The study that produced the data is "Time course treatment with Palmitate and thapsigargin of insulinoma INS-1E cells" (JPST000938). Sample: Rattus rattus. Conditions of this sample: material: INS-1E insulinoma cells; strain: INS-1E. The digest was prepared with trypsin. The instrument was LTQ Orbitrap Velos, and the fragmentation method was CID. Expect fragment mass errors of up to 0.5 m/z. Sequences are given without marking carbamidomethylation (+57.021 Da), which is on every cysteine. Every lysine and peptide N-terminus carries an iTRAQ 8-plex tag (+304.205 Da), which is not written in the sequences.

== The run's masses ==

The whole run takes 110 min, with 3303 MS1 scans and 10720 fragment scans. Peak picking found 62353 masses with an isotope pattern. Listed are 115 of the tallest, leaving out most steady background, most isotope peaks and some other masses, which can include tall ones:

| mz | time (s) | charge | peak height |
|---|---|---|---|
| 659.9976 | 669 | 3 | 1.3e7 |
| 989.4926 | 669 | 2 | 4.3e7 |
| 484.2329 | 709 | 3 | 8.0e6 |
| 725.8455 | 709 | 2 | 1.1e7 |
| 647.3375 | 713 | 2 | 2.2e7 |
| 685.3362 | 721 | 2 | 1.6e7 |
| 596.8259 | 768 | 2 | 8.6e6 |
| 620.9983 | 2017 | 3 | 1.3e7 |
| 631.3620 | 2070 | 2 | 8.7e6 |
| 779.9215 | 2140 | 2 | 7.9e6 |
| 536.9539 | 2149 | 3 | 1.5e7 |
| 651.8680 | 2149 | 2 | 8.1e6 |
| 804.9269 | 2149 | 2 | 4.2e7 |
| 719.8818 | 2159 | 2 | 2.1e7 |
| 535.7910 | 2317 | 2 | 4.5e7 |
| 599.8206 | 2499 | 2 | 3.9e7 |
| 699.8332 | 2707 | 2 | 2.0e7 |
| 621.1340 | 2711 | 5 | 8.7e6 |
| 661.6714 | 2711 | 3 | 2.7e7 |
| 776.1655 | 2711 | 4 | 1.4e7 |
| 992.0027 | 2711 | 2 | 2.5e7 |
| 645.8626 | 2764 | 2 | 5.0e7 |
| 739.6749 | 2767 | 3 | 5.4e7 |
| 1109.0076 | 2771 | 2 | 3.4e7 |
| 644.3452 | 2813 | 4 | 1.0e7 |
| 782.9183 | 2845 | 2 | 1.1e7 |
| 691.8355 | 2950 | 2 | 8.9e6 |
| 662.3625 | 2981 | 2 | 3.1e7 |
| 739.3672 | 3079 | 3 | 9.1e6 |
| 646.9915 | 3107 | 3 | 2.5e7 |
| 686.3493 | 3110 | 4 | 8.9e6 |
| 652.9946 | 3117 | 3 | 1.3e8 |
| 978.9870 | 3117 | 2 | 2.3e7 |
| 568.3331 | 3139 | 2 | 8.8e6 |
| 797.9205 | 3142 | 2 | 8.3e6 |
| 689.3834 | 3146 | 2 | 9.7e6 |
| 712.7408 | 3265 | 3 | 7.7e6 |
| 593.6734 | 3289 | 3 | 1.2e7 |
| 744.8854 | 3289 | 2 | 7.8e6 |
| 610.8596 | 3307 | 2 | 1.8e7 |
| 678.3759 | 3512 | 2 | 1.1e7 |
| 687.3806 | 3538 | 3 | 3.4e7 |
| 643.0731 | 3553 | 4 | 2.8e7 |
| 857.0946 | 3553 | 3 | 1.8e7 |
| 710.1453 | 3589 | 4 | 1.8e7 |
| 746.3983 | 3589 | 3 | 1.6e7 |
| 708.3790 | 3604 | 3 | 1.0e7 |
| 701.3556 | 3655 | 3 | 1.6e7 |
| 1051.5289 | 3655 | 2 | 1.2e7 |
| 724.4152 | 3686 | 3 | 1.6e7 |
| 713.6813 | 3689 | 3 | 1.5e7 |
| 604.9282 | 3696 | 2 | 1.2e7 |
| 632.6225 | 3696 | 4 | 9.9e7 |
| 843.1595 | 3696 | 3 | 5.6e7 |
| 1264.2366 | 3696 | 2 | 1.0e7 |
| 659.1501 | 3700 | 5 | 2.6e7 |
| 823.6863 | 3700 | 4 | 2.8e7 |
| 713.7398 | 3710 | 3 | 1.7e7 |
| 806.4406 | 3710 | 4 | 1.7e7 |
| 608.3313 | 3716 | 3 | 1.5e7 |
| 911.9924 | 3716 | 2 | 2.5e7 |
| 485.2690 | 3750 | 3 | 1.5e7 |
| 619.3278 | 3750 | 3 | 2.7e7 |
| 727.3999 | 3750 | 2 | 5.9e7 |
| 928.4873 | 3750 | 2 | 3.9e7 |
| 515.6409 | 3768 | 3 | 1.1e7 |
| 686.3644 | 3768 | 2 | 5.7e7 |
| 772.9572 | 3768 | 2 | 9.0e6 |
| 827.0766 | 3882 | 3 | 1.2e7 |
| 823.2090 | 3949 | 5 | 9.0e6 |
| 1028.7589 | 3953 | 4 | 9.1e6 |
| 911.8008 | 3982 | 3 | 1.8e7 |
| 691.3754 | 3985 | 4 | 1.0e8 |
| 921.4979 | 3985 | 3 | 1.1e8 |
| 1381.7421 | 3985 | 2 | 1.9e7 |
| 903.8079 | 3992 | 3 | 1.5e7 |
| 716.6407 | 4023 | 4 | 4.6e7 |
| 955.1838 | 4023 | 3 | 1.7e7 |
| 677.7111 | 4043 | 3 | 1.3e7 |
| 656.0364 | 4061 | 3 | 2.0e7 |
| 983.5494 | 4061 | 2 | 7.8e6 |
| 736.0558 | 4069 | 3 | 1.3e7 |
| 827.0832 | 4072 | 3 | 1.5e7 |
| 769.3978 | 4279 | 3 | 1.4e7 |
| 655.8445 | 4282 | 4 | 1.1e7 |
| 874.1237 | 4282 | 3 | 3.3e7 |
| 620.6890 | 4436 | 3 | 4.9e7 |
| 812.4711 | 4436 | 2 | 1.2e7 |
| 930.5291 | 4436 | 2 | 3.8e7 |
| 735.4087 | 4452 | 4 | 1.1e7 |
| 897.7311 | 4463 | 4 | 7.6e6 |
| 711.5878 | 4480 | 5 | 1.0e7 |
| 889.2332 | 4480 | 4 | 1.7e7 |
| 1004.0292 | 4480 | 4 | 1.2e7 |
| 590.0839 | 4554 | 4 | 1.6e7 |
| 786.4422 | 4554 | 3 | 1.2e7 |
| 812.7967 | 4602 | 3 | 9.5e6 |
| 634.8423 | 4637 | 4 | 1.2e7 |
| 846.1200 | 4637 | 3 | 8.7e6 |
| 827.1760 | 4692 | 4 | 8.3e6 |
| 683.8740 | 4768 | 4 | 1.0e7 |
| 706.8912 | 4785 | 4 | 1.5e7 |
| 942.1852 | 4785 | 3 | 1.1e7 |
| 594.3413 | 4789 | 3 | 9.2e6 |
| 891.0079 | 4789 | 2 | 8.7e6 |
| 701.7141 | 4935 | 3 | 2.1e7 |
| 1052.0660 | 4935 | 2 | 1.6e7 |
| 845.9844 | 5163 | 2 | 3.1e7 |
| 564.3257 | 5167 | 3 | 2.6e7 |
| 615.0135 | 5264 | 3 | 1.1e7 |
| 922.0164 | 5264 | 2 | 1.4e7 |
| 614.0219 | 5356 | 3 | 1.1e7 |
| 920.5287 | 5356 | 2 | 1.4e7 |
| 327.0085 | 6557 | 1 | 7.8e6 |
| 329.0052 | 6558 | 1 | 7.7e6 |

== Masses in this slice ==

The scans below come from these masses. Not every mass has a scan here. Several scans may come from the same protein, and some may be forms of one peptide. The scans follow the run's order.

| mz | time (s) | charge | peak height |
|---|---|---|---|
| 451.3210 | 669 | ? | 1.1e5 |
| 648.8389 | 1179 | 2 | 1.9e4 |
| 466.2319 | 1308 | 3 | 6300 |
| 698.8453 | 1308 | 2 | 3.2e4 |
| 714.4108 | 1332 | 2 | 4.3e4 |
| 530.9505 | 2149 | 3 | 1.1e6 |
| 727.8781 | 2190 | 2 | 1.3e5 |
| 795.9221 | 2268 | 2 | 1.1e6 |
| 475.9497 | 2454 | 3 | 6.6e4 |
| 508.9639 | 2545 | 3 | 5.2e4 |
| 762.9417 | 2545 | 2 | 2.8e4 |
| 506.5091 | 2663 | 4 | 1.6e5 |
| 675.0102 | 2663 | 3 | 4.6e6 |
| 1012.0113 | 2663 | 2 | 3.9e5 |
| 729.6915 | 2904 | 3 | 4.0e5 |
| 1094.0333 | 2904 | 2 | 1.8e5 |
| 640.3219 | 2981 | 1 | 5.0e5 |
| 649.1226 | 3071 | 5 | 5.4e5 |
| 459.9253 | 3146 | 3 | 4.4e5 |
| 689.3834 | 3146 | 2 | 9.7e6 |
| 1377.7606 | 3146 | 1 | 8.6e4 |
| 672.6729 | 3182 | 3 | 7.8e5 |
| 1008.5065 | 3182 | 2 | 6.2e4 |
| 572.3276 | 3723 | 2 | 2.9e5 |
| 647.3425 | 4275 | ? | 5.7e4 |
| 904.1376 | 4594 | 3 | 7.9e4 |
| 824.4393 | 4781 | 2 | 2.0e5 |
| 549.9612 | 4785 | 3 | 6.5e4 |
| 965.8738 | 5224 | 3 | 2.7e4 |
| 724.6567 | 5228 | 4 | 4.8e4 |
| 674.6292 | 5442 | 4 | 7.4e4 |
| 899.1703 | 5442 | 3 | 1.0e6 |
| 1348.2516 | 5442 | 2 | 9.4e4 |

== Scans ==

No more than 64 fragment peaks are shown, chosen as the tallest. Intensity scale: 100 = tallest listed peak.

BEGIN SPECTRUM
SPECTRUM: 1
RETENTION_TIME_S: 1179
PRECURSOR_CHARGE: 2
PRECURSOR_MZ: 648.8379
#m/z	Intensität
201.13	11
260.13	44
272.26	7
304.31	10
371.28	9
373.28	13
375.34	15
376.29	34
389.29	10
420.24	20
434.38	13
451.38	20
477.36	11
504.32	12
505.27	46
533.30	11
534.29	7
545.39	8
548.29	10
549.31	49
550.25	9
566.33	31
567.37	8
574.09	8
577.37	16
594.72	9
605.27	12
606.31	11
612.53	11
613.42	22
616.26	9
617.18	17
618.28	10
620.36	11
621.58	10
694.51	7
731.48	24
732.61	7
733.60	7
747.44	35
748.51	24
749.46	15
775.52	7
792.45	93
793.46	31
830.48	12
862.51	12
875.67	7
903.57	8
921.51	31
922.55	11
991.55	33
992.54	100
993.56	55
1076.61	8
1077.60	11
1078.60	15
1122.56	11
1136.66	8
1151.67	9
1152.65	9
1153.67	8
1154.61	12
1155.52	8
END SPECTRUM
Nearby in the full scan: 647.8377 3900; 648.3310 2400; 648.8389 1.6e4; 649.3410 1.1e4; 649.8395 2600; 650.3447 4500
ID: AEPEVYER
Match confidence: highly likely
Fragment assignments:
- 304.31: y2
- 376.29: b1
- 477.36: a2
- 505.27: b2
- 548.29: y4-H2O
- 549.31: y4-NH3
- 550.25: y4-NH3 isotope
- 566.33: y4
- 567.37: y4 isotope
- 731.48: b4
- 732.61: b4 isotope
- 775.52: y6-NH3
- 792.45: y6
- 793.46: y6 isotope
- 830.48: b5
- 921.51: y7
- 922.55: y7 isotope
- 1122.56: b7

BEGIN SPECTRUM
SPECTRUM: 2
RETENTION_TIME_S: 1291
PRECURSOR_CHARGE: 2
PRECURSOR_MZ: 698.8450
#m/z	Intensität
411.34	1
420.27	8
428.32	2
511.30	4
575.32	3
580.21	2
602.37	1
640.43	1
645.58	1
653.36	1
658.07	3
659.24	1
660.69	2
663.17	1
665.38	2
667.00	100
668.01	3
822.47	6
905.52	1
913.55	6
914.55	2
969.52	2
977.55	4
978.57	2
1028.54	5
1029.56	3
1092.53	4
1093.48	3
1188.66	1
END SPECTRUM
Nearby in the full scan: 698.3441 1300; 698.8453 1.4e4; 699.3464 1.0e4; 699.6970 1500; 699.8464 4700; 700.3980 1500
ID: DCIEM(ox)PGVR
Match confidence: highly likely
Fragment assignments:
- 420.27: b1
- 575.32: y5
- 665.38: a3
- 822.47: b4
- 969.52: b5
- 977.55: y8
- 978.57: y8 isotope

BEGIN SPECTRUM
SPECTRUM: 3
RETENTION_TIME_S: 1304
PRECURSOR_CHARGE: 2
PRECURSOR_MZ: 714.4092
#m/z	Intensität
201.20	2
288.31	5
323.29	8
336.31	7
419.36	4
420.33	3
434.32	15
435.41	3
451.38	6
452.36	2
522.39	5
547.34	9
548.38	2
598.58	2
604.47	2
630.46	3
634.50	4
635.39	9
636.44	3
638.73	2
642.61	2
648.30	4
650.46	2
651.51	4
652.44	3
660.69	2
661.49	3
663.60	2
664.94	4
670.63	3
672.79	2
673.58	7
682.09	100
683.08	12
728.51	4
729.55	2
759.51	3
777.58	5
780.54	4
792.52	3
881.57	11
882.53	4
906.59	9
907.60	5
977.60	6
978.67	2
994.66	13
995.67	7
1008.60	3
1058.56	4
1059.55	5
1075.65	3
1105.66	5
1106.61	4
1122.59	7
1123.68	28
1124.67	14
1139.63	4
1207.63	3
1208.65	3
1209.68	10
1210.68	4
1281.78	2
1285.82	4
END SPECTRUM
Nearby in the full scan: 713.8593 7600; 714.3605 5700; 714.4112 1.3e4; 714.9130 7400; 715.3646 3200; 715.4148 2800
ID: EITEEAK
Match confidence: almost certain
Fragment assignments:
- 434.32: b1
- 435.41: b1 isotope
- 451.38: y1
- 452.36: y1 isotope
- 522.39: y2
- 547.34: b2
- 548.38: b2 isotope
- 630.46: b3-H2O
- 634.50: y3-NH3
- 651.51: y3
- 759.51: b4-H2O
- 777.58: b4
- 780.54: y4
- 881.57: y5
- 882.53: y5 isotope
- 906.59: b5
- 907.60: b5 isotope
- 994.66: y6
- 995.67: y6 isotope

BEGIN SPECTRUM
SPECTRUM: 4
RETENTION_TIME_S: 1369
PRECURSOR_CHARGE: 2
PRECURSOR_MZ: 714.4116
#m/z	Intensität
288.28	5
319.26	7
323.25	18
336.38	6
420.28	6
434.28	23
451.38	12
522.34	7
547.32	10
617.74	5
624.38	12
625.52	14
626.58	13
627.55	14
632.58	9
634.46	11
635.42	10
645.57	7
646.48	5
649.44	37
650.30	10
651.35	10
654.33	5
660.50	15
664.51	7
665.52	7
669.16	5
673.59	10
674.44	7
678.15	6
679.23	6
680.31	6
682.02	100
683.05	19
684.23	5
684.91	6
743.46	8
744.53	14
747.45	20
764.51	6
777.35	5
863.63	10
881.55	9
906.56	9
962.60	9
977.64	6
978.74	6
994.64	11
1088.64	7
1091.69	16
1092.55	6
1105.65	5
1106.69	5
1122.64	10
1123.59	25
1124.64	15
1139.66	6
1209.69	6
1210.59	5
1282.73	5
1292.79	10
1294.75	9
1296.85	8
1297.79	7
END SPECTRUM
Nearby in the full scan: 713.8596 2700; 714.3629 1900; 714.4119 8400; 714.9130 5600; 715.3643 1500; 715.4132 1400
Same precursor as scan 3. The peaks in common include that scan's b1, b2, b4, b5, y1, y2, y5 and y6.
ID: EITEEAK
Match confidence: highly likely
Fragment assignments:
- 434.28: b1
- 451.38: y1
- 522.34: y2
- 547.32: b2
- 634.46: y3-NH3
- 777.35: b4
- 881.55: y5
- 906.56: b5
- 994.64: y6

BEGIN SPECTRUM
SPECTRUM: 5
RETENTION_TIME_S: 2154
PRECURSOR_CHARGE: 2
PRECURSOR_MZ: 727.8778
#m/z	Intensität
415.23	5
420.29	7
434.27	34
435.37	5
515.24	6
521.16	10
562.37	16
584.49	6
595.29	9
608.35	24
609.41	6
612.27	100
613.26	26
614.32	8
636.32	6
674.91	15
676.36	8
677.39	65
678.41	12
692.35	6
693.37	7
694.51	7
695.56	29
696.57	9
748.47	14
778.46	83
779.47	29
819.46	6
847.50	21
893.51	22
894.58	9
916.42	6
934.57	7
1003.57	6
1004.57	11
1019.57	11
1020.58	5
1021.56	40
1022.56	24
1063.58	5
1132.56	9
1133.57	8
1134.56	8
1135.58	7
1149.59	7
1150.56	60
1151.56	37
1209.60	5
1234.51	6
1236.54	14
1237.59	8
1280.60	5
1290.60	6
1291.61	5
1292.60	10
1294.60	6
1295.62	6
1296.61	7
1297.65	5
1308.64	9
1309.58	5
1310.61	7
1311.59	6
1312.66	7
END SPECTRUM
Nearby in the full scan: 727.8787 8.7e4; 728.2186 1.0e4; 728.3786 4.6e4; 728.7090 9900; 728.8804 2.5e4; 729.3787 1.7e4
ID: EQDAVSFQAR
Match confidence: almost certain
Fragment assignments:
- 434.27: b1
- 435.37: b1 isotope
- 562.37: b2
- 608.35: y5
- 609.41: y5 isotope
- 677.39: b3
- 678.41: b3 isotope
- 748.47: b4
- 778.46: y7
- 779.47: y7 isotope
- 819.46: a5
- 847.50: b5
- 893.51: y8
- 894.58: y8 isotope
- 916.42: b6-H2O
- 934.57: b6
- 1003.57: y9-H2O
- 1004.57: y9-NH3
- 1021.56: y9
- 1022.56: y9 isotope
- 1063.58: b7-H2O
- 1209.60: b8
- 1280.60: b9

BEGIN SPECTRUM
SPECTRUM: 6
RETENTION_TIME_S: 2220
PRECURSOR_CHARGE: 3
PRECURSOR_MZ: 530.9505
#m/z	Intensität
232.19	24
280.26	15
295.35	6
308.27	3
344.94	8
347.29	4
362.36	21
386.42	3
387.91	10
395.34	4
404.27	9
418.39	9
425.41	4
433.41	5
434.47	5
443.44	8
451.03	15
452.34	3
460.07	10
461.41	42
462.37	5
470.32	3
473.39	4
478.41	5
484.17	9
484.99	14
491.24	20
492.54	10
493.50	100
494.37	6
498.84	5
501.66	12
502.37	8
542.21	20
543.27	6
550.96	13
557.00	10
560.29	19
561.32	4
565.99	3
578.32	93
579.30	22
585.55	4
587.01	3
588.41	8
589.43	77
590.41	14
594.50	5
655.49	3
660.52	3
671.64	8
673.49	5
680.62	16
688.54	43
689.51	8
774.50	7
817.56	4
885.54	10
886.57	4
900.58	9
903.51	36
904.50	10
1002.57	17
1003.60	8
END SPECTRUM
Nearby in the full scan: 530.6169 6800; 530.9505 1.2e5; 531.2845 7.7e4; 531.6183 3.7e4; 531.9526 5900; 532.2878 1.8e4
ID: no confident match

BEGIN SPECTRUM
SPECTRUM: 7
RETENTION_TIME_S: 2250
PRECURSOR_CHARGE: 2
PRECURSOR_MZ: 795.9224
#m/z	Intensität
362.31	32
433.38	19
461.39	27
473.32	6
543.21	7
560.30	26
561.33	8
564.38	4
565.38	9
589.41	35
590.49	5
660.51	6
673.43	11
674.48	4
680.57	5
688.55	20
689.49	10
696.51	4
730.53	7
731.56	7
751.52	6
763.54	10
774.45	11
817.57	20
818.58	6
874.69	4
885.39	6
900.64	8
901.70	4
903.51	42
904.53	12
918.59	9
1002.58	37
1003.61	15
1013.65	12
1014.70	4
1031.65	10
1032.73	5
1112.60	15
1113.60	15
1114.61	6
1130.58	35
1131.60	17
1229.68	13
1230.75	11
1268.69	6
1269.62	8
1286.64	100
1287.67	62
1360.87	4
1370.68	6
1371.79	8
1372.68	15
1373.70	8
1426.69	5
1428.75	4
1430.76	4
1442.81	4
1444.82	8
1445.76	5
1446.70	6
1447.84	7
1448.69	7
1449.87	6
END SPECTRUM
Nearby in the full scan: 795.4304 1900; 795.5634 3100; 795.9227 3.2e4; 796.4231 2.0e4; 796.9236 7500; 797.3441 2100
ID: RNERGPTDWR
Match confidence: less likely
Fragment assignments:
- 433.38: a1
- 461.39: b1
- 560.30: y4-NH3
- 561.33: y4-NH3 isotope
- 900.64: b5-NH3
- 901.70: b5-NH3 isotope
- 1112.60: y9-H2O
- 1113.60: y9-NH3
- 1114.61: y9-NH3 isotope
- 1130.58: y9
- 1131.60: y9 isotope

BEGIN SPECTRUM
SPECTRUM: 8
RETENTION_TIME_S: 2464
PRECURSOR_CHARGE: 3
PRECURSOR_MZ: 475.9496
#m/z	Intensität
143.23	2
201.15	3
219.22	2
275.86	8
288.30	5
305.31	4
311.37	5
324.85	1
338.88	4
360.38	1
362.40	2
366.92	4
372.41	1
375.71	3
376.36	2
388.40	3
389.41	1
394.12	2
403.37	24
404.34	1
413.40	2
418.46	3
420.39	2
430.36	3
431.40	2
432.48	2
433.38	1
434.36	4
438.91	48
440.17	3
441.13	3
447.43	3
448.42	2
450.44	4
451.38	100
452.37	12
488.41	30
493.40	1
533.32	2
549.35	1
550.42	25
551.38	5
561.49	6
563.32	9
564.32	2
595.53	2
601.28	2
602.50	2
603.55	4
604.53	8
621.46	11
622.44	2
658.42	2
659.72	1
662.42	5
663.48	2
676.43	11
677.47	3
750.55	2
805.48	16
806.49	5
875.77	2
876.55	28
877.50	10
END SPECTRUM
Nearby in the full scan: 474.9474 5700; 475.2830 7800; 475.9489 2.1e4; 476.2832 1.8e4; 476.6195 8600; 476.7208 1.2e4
ID: EEIEAVK
Match confidence: more likely than not
Lower-ranked matches: EELEAVK, less likely
These differ only by I and L, which have the same mass.
Fragment assignments (first sequence):
- 275.86: y2++
- 311.37: y3++
- 375.71: y4++
- 403.37: b4++
- 438.91: b5++
- 451.38: y1
- 452.37: y1 isotope
- 550.42: y2
- 551.38: y2 isotope
- 563.32: b2
- 564.32: b2 isotope
- 603.55: y3-H2O
- 604.53: y3-NH3
- 621.46: y3
- 622.44: y3 isotope
- 676.43: b3
- 677.47: b3 isotope
- 750.55: y4
- 805.48: b4
- 806.49: b4 isotope
- 876.55: b5
- 877.50: b5 isotope

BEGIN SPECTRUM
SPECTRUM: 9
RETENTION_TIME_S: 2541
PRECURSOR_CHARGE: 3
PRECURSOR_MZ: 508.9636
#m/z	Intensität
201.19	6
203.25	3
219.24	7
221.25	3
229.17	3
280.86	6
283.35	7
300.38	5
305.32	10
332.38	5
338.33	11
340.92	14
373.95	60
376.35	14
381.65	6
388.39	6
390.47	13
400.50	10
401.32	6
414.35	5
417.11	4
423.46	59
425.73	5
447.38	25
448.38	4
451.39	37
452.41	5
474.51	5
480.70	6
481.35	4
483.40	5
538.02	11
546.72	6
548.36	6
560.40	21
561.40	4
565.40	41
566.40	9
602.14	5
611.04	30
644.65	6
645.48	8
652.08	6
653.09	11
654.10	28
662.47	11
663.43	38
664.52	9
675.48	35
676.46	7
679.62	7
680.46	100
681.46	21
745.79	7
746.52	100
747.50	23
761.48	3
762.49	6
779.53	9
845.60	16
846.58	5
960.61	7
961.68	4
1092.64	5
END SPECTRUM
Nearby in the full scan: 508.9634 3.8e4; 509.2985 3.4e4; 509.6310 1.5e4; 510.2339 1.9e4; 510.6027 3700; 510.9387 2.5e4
ID: AAIDAVDNK
Match confidence: almost certain
Fragment assignments:
- 283.35: y2++
- 338.33: b4++
- 340.92: y3++
- 373.95: b5++
- 376.35: b1
- 390.47: y4++
- 414.35: b6-H2O++
- 423.46: b6++
- 425.73: y5++
- 447.38: b2
- 448.38: b2 isotope
- 451.39: y1
- 452.41: y1 isotope
- 483.40: y6++
- 538.02: b8++
- 548.36: y2-NH3
- 560.40: b3
- 561.40: b3 isotope
- 565.40: y2
- 566.40: y2 isotope
- 662.47: y3-H2O
- 663.43: y3-NH3
- 664.52: y3-NH3 isotope
- 675.48: b4
- 676.46: b4 isotope
- 680.46: y3
- 681.46: y3 isotope
- 746.52: b5
- 747.50: b5 isotope
- 761.48: y4-H2O
- 762.49: y4-NH3
- 779.53: y4
- 845.60: b6
- 846.58: b6 isotope
- 960.61: b7
- 961.68: b7 isotope

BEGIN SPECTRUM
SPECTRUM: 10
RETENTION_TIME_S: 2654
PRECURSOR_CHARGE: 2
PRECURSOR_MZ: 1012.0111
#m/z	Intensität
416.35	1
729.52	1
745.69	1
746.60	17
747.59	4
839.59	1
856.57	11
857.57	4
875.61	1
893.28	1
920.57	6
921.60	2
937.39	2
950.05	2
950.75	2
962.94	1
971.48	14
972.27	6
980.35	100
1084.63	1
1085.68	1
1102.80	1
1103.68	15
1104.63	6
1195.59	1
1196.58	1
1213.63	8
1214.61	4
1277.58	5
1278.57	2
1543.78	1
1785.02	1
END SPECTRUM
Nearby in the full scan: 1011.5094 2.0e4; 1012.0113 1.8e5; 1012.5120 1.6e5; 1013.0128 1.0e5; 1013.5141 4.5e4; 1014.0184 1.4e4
ID: RIGDELDNNM(ox)ELQR
Match confidence: highly likely
Fragment assignments:
- 416.35: y3
- 729.52: b4-NH3
- 746.60: b4
- 747.59: b4 isotope
- 875.61: b5
- 920.57: y7
- 921.60: y7 isotope
- 971.48: b6-NH3
- 1085.68: b7-H2O
- 1103.68: b7
- 1104.63: b7 isotope
- 1277.58: y10
- 1278.57: y10 isotope

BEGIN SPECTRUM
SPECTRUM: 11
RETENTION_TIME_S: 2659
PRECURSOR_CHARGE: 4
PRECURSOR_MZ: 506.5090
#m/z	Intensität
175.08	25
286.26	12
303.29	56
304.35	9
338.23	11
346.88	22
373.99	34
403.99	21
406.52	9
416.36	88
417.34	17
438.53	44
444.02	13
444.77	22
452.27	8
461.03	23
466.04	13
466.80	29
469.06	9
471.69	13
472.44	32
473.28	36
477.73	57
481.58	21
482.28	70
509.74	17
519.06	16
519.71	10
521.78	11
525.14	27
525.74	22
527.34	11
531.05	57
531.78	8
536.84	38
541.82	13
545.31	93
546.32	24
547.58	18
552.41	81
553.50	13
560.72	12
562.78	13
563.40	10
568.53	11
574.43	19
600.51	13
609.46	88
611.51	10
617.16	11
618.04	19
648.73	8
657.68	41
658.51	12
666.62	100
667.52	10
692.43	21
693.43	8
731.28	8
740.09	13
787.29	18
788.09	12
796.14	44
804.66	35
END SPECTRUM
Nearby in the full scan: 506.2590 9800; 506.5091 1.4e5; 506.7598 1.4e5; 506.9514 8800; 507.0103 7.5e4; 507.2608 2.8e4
ID: RIGDELDNNM(ox)ELQR
Match confidence: almost certain
Fragment assignments:
- 175.08: y1
- 303.29: y2
- 346.88: y5++
- 373.99: b4++
- 416.36: y3
- 417.34: y3 isotope
- 438.53: b5++
- 527.34: y4-H2O
- 545.31: y4
- 552.41: b7++
- 574.43: b2
- 609.46: b8++
- 666.62: b9++
- 692.43: y5
- 693.43: y5 isotope
- 740.09: b10++
- 804.66: b11++

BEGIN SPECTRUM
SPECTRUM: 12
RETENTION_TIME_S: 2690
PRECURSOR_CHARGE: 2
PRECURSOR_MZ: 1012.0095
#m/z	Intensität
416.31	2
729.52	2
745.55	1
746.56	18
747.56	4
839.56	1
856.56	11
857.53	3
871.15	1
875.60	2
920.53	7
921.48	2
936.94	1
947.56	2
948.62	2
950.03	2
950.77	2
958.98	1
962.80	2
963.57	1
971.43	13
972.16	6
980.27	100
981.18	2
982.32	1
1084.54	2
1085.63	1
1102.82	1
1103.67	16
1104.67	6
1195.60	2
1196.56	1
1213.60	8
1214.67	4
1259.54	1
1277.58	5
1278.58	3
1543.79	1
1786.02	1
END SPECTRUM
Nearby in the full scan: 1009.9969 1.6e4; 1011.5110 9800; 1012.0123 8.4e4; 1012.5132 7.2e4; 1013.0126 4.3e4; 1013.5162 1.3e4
The same precursor as scan 10. The peaks in common include scan 10's b4, b5, b7, y3, y7 and y10.
ID: RIGDELDNNM(ox)ELQR
Match confidence: highly likely
Fragment assignments:
- 416.31: y3
- 729.52: b4-NH3
- 746.56: b4
- 747.56: b4 isotope
- 875.60: b5
- 920.53: y7
- 921.48: y7 isotope
- 971.43: b6-NH3
- 1103.67: b7
- 1104.67: b7 isotope
- 1277.58: y10
- 1278.58: y10 isotope

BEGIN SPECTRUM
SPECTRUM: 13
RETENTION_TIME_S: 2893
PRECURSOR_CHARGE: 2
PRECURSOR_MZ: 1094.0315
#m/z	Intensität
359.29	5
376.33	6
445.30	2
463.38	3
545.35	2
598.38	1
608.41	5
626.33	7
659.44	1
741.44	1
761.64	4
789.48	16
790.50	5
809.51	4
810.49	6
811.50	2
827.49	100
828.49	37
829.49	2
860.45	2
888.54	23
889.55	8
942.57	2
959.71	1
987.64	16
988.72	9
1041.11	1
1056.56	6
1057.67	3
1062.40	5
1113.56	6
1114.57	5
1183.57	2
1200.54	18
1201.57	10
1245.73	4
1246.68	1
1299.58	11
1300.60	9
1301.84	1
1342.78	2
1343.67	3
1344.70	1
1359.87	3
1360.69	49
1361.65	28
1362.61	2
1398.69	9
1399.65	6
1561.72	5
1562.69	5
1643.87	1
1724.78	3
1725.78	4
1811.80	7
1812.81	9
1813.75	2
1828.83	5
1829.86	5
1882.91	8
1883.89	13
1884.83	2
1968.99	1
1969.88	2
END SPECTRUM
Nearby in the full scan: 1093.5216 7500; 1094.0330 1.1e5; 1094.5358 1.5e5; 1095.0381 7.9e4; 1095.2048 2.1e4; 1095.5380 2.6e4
ID: ASYYVVSGNDPANGEPSR
Match confidence: almost certain
Fragment assignments:
- 359.29: y3
- 376.33: b1
- 445.30: b2-H2O
- 463.38: b2
- 545.35: y5
- 598.38: a3
- 608.41: b3-H2O
- 626.33: b3
- 659.44: y6
- 789.48: b4
- 790.50: b4 isotope
- 809.51: y8-H2O
- 810.49: y8-NH3
- 811.50: y8-NH3 isotope
- 827.49: y8
- 828.49: y8 isotope
- 860.45: a5
- 888.54: b5
- 889.55: b5 isotope
- 987.64: b6
- 988.72: b6 isotope
- 1183.57: y12-NH3
- 1200.54: y12
- 1201.57: y12 isotope
- 1245.73: b9
- 1246.68: b9 isotope
- 1299.58: y13
- 1300.60: y13 isotope
- 1342.78: b10-H2O
- 1343.67: b10-NH3
- 1344.70: b10-NH3 isotope
- 1360.69: b10
- 1361.65: b10 isotope
- 1398.69: y14
- 1399.65: y14 isotope
- 1561.72: y15
- 1562.69: y15 isotope
- 1724.78: y16
- 1828.83: b15
- 1829.86: b15 isotope

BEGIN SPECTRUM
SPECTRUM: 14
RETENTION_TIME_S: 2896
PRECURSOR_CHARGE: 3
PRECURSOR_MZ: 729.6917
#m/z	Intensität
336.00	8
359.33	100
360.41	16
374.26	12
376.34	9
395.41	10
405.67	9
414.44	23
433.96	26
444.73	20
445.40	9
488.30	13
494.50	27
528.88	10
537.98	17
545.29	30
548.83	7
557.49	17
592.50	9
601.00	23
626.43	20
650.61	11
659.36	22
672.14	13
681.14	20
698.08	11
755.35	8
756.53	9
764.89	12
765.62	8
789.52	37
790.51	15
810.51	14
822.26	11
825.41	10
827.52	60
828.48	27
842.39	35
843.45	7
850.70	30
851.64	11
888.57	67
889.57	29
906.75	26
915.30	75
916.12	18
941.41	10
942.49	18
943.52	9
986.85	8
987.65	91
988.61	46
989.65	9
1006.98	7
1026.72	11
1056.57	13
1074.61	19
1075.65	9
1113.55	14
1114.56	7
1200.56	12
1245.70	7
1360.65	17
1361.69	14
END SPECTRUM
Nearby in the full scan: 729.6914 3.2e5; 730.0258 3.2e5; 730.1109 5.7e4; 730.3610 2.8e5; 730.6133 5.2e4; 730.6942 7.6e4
The same neutral mass as scan 13, at another charge and at about the same time. Recurring here: that scan's b6, b9, b10, y3, y5, y6, y8 and y12.
ID: ASYYVVSGNDPANGEPSR
Match confidence: almost certain
Fragment assignments:
- 359.33: y3
- 360.41: y3 isotope
- 376.34: b1
- 414.44: y8++
- 488.30: y4
- 528.88: y10++
- 545.29: y5
- 557.49: y11++
- 601.00: y12++
- 626.43: b3
- 650.61: y13++
- 659.36: y6
- 672.14: b10-H2O++
- 681.14: b10++
- 764.89: b12++
- 789.52: b4
- 790.51: b4 isotope
- 822.26: b13++
- 827.52: y8
- 828.48: y8 isotope
- 850.70: b14++
- 888.57: b5
- 889.57: b5 isotope
- 906.75: y17++
- 915.30: b15++
- 942.49: y9
- 943.52: y9 isotope
- 987.65: b6
- 988.61: b6 isotope
- 1006.98: b17++
- 1056.57: y10
- 1074.61: b7
- 1075.65: b7 isotope
- 1113.55: y11
- 1114.56: y11 isotope
- 1200.56: y12
- 1245.70: b9
- 1360.65: b10
- 1361.69: b10 isotope

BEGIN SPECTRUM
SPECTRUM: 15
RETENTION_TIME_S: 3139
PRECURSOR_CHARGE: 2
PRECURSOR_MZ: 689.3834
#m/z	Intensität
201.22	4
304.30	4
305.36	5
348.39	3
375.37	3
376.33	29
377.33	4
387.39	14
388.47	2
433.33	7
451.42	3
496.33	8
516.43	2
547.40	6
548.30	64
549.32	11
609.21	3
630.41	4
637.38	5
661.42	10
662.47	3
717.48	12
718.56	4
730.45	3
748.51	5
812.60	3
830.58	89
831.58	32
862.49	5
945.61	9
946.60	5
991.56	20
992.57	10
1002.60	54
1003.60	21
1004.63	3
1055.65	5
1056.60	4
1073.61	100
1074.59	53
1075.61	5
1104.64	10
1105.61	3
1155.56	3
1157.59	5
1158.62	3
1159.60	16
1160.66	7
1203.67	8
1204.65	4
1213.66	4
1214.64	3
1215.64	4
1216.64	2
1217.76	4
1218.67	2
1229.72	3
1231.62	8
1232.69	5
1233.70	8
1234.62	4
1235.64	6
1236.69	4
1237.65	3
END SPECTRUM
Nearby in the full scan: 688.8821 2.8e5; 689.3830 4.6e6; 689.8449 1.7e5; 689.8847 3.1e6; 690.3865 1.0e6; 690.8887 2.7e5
ID: AGDLSNELVR
Match confidence: almost certain
Fragment assignments:
- 348.39: a1
- 376.33: b1
- 377.33: b1 isotope
- 387.39: y3
- 388.47: y3 isotope
- 433.33: b2
- 516.43: y4
- 548.30: b3
- 549.32: b3 isotope
- 630.41: y5
- 661.42: b4
- 662.47: b4 isotope
- 717.48: y6
- 718.56: y6 isotope
- 730.45: b5-H2O
- 748.51: b5
- 812.60: y7-H2O
- 830.58: y7
- 831.58: y7 isotope
- 862.49: b6
- 945.61: y8
- 946.60: y8 isotope
- 991.56: b7
- 992.57: b7 isotope
- 1002.60: y9
- 1003.60: y9 isotope
- 1104.64: b8
- 1105.61: b8 isotope
- 1203.67: b9
- 1204.65: b9 isotope

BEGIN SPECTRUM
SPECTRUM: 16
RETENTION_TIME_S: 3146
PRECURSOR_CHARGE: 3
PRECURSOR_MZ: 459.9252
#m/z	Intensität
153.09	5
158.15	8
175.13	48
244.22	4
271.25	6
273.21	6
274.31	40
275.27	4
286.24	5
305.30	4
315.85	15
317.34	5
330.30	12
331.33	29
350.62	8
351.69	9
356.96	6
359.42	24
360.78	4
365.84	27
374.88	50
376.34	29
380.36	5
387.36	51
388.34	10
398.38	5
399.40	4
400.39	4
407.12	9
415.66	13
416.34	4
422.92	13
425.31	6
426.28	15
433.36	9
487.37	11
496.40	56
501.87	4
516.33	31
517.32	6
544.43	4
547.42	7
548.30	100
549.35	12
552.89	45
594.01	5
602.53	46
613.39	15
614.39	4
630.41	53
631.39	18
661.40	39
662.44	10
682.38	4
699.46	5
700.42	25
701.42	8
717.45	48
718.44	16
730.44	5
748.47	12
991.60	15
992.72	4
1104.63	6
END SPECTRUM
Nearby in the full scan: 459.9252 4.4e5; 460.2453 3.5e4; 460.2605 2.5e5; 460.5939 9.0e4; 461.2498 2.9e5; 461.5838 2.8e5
Same neutral mass as scan 15, at another charge and at about the same time. The peaks in common include scan 15's b4, b5, b7, b8, y3, y4, y5 and y6.
ID: AGDLSNELVR
Match confidence: almost certain
Fragment assignments:
- 158.15: y1-NH3
- 175.13: y1
- 274.31: y2
- 315.85: y5++
- 331.33: b4++
- 359.42: y6++
- 365.84: b5-H2O++
- 374.88: b5++
- 376.34: b1
- 387.36: y3
- 388.34: y3 isotope
- 415.66: y7++
- 422.92: b6-H2O++
- 433.36: b2
- 487.37: b7-H2O++
- 496.40: b7++
- 501.87: y9++
- 516.33: y4
- 517.32: y4 isotope
- 548.30: b3
- 549.35: b3 isotope
- 552.89: b8++
- 602.53: b9++
- 613.39: y5-NH3
- 614.39: y5-NH3 isotope
- 630.41: y5
- 631.39: y5 isotope
- 661.40: b4
- 662.44: b4 isotope
- 699.46: y6-H2O
- 700.42: y6-NH3
- 701.42: y6-NH3 isotope
- 717.45: y6
- 718.44: y6 isotope
- 730.44: b5-H2O
- 748.47: b5
- 991.60: b7
- 992.72: b7 isotope
- 1104.63: b8

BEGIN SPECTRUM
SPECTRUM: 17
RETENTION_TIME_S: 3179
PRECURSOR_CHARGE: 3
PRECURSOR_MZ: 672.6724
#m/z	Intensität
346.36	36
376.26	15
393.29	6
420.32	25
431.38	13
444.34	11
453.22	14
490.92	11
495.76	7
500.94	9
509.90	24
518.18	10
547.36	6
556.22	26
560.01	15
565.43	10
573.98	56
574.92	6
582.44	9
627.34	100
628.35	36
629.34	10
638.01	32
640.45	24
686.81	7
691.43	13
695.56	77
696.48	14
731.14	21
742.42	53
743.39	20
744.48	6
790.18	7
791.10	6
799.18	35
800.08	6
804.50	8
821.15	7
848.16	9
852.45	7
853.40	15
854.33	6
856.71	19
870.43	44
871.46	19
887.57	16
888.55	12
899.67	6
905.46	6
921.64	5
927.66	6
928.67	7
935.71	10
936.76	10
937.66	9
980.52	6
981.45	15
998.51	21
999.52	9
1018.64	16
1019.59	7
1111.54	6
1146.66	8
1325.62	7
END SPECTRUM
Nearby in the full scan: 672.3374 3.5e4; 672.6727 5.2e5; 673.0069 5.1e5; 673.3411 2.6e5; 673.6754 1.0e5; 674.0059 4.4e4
ID: DRDITLQQDAYW(diox)R
Match confidence: highly likely
Fragment assignments:
- 346.36: b3++
- 376.26: y2-NH3
- 393.29: y2
- 420.32: b1
- 453.22: b5++
- 490.92: y7-H2O++
- 500.94: b6-H2O++
- 509.90: b6++
- 547.36: y8-H2O++
- 556.22: y3 or y8++
- 573.98: b7++
- 627.34: y4
- 628.35: y4 isotope
- 638.01: b8++
- 691.43: b3
- 695.56: b9++
- 731.14: b10++
- 742.42: y5
- 743.39: y5 isotope
- 799.18: y12++
- 804.50: b4
- 852.45: y6-H2O
- 853.40: y6-NH3
- 854.33: y6-NH3 isotope
- 870.43: y6
- 871.46: y6 isotope
- 887.57: b5-H2O
- 905.46: b5
- 921.64: b12++
- 980.52: y7-H2O
- 981.45: y7-NH3
- 998.51: y7
- 999.52: y7 isotope
- 1018.64: b6
- 1019.59: b6 isotope
- 1111.54: y8
- 1146.66: b7
- 1325.62: y10

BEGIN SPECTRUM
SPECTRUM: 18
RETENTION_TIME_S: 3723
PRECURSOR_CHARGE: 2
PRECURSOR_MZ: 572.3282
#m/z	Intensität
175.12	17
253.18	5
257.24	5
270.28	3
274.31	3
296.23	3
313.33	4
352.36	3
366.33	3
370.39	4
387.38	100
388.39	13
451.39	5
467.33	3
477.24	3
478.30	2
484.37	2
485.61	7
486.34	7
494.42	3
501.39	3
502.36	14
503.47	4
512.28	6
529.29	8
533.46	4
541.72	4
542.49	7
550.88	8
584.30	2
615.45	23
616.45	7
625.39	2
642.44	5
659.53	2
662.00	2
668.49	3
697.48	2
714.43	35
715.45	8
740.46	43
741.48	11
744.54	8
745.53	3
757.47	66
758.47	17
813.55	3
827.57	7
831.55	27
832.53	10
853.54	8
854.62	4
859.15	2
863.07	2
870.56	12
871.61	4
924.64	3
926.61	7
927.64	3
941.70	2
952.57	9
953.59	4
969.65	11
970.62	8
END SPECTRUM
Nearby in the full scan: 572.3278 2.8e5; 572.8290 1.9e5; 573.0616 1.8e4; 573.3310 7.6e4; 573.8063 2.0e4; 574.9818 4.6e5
ID: unidentified

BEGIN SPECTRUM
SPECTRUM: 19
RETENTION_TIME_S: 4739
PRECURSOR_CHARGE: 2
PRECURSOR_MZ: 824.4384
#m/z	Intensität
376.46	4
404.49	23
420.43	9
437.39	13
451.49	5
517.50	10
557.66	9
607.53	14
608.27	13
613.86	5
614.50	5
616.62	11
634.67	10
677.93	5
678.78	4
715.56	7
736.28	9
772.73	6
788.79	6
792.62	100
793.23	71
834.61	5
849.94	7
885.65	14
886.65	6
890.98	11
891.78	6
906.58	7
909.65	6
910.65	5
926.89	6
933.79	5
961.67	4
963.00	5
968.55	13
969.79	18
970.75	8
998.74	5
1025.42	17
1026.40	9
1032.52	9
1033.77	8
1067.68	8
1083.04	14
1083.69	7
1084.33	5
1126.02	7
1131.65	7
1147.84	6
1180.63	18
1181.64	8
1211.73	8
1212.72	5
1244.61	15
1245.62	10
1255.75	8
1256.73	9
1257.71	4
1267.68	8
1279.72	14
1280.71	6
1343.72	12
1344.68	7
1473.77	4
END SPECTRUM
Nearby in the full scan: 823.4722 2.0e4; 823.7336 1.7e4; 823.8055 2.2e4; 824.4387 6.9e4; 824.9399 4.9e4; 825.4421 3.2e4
ID: VLVM(ox)AVYDFDR
Match confidence: almost certain
Fragment assignments:
- 376.46: a1
- 404.49: b1
- 420.43: y3-NH3
- 437.39: y3
- 517.50: b2
- 616.62: b3
- 715.56: y5
- 834.61: b5
- 885.65: y7
- 886.65: y7 isotope
- 933.79: b6
- 1032.52: y8
- 1131.65: y9
- 1211.73: b8
- 1212.72: b8 isotope
- 1244.61: y10
- 1245.62: y10 isotope
- 1473.77: b10

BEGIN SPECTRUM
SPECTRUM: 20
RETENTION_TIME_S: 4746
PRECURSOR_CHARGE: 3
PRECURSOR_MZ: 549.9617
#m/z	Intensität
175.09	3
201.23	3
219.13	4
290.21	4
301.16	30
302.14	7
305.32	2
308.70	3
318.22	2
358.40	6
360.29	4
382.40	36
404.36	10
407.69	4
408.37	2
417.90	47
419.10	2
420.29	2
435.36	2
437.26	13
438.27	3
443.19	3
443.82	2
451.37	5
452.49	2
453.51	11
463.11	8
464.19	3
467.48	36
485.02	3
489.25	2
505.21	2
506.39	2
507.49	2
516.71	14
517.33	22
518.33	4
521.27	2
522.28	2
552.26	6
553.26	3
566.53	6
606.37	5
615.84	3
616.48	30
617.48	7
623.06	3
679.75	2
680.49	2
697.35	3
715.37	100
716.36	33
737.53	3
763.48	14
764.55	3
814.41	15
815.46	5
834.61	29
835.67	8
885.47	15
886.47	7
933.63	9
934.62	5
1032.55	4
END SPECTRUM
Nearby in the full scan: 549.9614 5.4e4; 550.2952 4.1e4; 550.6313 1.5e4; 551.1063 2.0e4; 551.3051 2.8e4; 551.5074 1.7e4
The same neutral mass as scan 19, at another charge and at about the same time. The peaks in common include that scan's b1, b3, b5, b6, y3, y5, y7 and y8.
ID: VLVM(ox)AVYDFDR
Match confidence: almost certain
Fragment assignments:
- 175.09: y1
- 219.13: y3++
- 290.21: y2
- 358.40: y5++
- 382.40: b4++
- 404.36: b1
- 407.69: y6++
- 417.90: b5++
- 420.29: y3-NH3
- 437.26: y3
- 438.27: y3 isotope
- 443.19: y7++
- 467.48: b6++
- 516.71: y8++
- 552.26: y4
- 566.53: y9++
- 606.37: b8++
- 616.48: b3
- 617.48: b3 isotope
- 623.06: y10++
- 697.35: y5-H2O
- 715.37: y5
- 716.36: y5 isotope
- 737.53: b10++
- 763.48: b4
- 764.55: b4 isotope
- 814.41: y6
- 815.46: y6 isotope
- 834.61: b5
- 835.67: b5 isotope
- 885.47: y7
- 886.47: y7 isotope
- 933.63: b6
- 934.62: b6 isotope
- 1032.55: y8

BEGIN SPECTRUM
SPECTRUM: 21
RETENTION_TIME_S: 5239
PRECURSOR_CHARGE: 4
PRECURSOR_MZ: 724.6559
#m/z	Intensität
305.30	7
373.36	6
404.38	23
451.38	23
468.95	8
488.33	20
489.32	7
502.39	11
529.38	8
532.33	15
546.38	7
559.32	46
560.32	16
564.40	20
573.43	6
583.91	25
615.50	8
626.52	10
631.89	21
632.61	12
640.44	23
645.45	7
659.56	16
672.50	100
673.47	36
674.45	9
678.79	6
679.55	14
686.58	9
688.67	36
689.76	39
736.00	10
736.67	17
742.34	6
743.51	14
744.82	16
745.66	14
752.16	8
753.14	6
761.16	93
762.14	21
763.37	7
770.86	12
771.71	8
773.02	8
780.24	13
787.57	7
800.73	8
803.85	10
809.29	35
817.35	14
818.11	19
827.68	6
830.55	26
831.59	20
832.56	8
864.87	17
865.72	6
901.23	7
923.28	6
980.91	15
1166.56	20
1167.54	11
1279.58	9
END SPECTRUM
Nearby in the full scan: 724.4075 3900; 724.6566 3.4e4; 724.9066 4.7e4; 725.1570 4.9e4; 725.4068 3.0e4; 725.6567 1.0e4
ID: VQM(ox)QEDDIQLLKSALADVVR
Match confidence: almost certain
Fragment assignments:
- 373.36: y3
- 404.38: b1
- 488.33: y4
- 489.32: y4 isotope
- 532.33: b2
- 559.32: y5
- 560.32: y5 isotope
- 631.89: y9++
- 672.50: y6
- 673.47: y6 isotope
- 679.55: b3 or y10-H2O++
- 688.67: y10++
- 736.00: y11-H2O++
- 743.51: y7
- 752.16: b10-H2O++
- 761.16: b10++
- 809.29: y12++
- 817.35: b11++
- 830.55: y8
- 923.28: y14++
- 980.91: y15++
- 1166.56: b7
- 1167.54: b7 isotope
- 1279.58: b8

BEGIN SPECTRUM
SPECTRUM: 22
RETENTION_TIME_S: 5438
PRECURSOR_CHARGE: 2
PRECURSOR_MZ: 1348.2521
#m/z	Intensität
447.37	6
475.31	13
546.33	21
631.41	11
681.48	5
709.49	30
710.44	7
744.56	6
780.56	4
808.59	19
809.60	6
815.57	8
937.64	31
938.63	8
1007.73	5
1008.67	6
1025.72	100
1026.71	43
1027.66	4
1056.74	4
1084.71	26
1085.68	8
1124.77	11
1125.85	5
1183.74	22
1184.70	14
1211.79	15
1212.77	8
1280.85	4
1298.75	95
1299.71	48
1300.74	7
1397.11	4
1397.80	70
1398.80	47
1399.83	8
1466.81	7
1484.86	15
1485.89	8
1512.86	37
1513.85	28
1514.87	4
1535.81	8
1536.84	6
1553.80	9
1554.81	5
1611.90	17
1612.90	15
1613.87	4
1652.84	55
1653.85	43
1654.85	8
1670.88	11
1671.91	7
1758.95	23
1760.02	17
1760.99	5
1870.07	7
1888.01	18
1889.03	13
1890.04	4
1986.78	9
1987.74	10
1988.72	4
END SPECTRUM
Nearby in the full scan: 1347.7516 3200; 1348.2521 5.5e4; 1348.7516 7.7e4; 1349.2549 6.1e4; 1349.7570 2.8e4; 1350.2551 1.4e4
ID: GIAYVEFVDVSSVPLAIGLTGQR
Match confidence: almost certain
Fragment assignments:
- 447.37: a2
- 475.31: b2
- 546.33: b3
- 631.41: y6
- 681.48: a4
- 709.49: b4
- 710.44: b4 isotope
- 744.56: y7
- 780.56: a5
- 808.59: b5
- 809.60: b5 isotope
- 815.57: y8
- 937.64: b6
- 938.63: b6 isotope
- 1007.73: y10-H2O
- 1008.67: y10-NH3
- 1025.72: y10
- 1026.71: y10 isotope
- 1056.74: a7
- 1084.71: b7
- 1085.68: b7 isotope
- 1124.77: y11
- 1125.85: y11 isotope
- 1183.74: b8
- 1184.70: b8 isotope
- 1211.79: y12
- 1212.77: y12 isotope
- 1298.75: y13 or b9
- 1397.80: y14 or b10
- 1466.81: b11-H2O
- 1484.86: b11
- 1485.89: b11 isotope
- 1512.86: y15
- 1513.85: y15 isotope
- 1553.80: b12-H2O
- 1554.81: b12-H2O isotope
- 1611.90: y16
- 1612.90: y16 isotope
- 1652.84: b13-H2O
- 1653.85: b13-H2O isotope
- 1670.88: b13
- 1671.91: b13 isotope
- 1758.95: y17
- 1760.02: y17 isotope
- 1870.07: y18-H2O
- 1888.01: y18
- 1889.03: y18 isotope

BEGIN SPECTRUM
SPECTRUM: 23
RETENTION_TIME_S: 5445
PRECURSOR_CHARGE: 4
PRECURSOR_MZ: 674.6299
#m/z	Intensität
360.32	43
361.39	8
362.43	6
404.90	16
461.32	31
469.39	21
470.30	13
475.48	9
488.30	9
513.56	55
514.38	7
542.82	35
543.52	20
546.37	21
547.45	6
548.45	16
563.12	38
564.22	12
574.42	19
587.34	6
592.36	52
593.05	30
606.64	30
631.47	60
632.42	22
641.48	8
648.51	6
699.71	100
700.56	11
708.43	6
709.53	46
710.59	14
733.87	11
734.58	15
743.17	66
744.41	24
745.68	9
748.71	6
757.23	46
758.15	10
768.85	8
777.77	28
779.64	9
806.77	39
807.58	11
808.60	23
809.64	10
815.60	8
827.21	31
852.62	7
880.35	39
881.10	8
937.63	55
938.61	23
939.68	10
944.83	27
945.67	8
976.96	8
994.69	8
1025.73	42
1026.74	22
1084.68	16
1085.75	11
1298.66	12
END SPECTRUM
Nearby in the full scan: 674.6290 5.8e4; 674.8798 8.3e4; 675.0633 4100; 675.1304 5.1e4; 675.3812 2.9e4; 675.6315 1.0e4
Same neutral mass as scan 22, at another charge and at about the same time. Shared peaks include that scan's b3, b4, b5, b6, b7, y6, y8 and y10.
ID: GIAYVEFVDVSSVPLAIGLTGQR
Match confidence: almost certain
Fragment assignments:
- 360.32: y3
- 361.39: y3 isotope
- 461.32: y4
- 469.39: b6++
- 475.48: b2
- 513.56: y10++
- 546.37: b3
- 547.45: b3 isotope
- 563.12: y11++
- 574.42: y5
- 606.64: y12++
- 631.47: y6
- 632.42: y6 isotope
- 699.71: y14++
- 709.53: b4
- 710.59: b4 isotope
- 743.17: b11++
- 757.23: y15++
- 806.77: y16++
- 808.60: b5
- 809.64: b5 isotope
- 815.60: y8
- 827.21: b13-H2O++
- 880.35: y17++
- 937.63: b6
- 938.61: b6 isotope
- 944.83: y18++
- 976.96: b16++
- 1025.73: y10
- 1026.74: y10 isotope
- 1084.68: b7
- 1085.75: b7 isotope
- 1298.66: b9 or y13

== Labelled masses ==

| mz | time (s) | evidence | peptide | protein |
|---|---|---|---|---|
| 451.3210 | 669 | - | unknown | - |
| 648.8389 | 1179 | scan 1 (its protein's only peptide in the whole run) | AEPEVYER | Prag1 (rests on one peptide) |
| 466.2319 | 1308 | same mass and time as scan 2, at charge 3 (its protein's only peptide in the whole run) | DCIEM(ox)PGVR | Lman2l (rests on one peptide) |
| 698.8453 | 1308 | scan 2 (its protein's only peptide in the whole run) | DCIEM(ox)PGVR | Lman2l (rests on one peptide) |
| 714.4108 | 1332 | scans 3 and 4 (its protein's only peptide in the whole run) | EITEEAK | Syne1 (rests on one peptide) |
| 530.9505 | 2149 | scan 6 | unknown | - |
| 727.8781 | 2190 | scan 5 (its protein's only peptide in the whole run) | EQDAVSFQAR | Ccdc91 (rests on one peptide) |
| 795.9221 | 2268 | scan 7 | RNERGPTDWR (only a guess) | - |
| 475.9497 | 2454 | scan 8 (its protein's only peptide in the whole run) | EEIEAVK (I or L uncertain) | Gda (rests on one peptide) |
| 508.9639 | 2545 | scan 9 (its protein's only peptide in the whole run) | AAIDAVDNK | Ankib1 (rests on one peptide) |
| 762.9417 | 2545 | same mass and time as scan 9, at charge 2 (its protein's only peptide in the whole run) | AAIDAVDNK | Ankib1 (rests on one peptide) |
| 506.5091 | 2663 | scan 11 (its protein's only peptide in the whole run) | RIGDELDNNM(ox)ELQR | Apoptosis regulator BAX (A6JB36) (rests on one peptide) |
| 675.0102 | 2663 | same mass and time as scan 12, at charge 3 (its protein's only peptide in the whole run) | RIGDELDNNM(ox)ELQR | Apoptosis regulator BAX (A6JB36) (rests on one peptide) |
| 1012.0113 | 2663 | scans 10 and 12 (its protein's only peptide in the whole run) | RIGDELDNNM(ox)ELQR | Apoptosis regulator BAX (A6JB36) (rests on one peptide) |
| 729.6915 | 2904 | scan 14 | ASYYVVSGNDPANGEPSR | Map1a |
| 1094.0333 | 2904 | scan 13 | ASYYVVSGNDPANGEPSR | Map1a |
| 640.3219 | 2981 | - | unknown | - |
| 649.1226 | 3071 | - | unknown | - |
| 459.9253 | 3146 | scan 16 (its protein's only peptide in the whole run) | AGDLSNELVR | Tns3 (rests on one peptide) |
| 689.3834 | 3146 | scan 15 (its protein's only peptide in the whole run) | AGDLSNELVR | Tns3 (rests on one peptide) |
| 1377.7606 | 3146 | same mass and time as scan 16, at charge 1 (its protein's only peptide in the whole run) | AGDLSNELVR | Tns3 (rests on one peptide) |
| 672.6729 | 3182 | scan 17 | DRDITLQQDAYW(diox)R | Map1a |
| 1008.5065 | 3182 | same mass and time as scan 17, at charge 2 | DRDITLQQDAYW(diox)R | Map1a |
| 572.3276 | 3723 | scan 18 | unknown | - |
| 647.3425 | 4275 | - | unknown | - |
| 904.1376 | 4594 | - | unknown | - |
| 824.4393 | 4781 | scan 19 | VLVM(ox)AVYDFDR | Syt5 |
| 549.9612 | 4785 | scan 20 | VLVM(ox)AVYDFDR | Syt5 |
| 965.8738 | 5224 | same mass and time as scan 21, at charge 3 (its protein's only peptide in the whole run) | VQM(ox)QEDDIQLLKSALADVVR | Eml1 (rests on one peptide) |
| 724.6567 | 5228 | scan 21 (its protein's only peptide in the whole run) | VQM(ox)QEDDIQLLKSALADVVR | Eml1 (rests on one peptide) |
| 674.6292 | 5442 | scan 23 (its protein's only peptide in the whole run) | GIAYVEFVDVSSVPLAIGLTGQR | Rbm39 (rests on one peptide) |
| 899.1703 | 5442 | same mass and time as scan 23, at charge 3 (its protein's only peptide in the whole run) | GIAYVEFVDVSSVPLAIGLTGQR | Rbm39 (rests on one peptide) |
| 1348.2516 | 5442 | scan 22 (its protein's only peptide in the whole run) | GIAYVEFVDVSSVPLAIGLTGQR | Rbm39 (rests on one peptide) |

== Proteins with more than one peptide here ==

- Scans 13, 14 and 17: 2 peptides of Microtubule-associated protein 1A (Map1a, P34926, Rattus norvegicus). These scans cover residues 1653-1665 and 2688-2705 of its 2774 residues.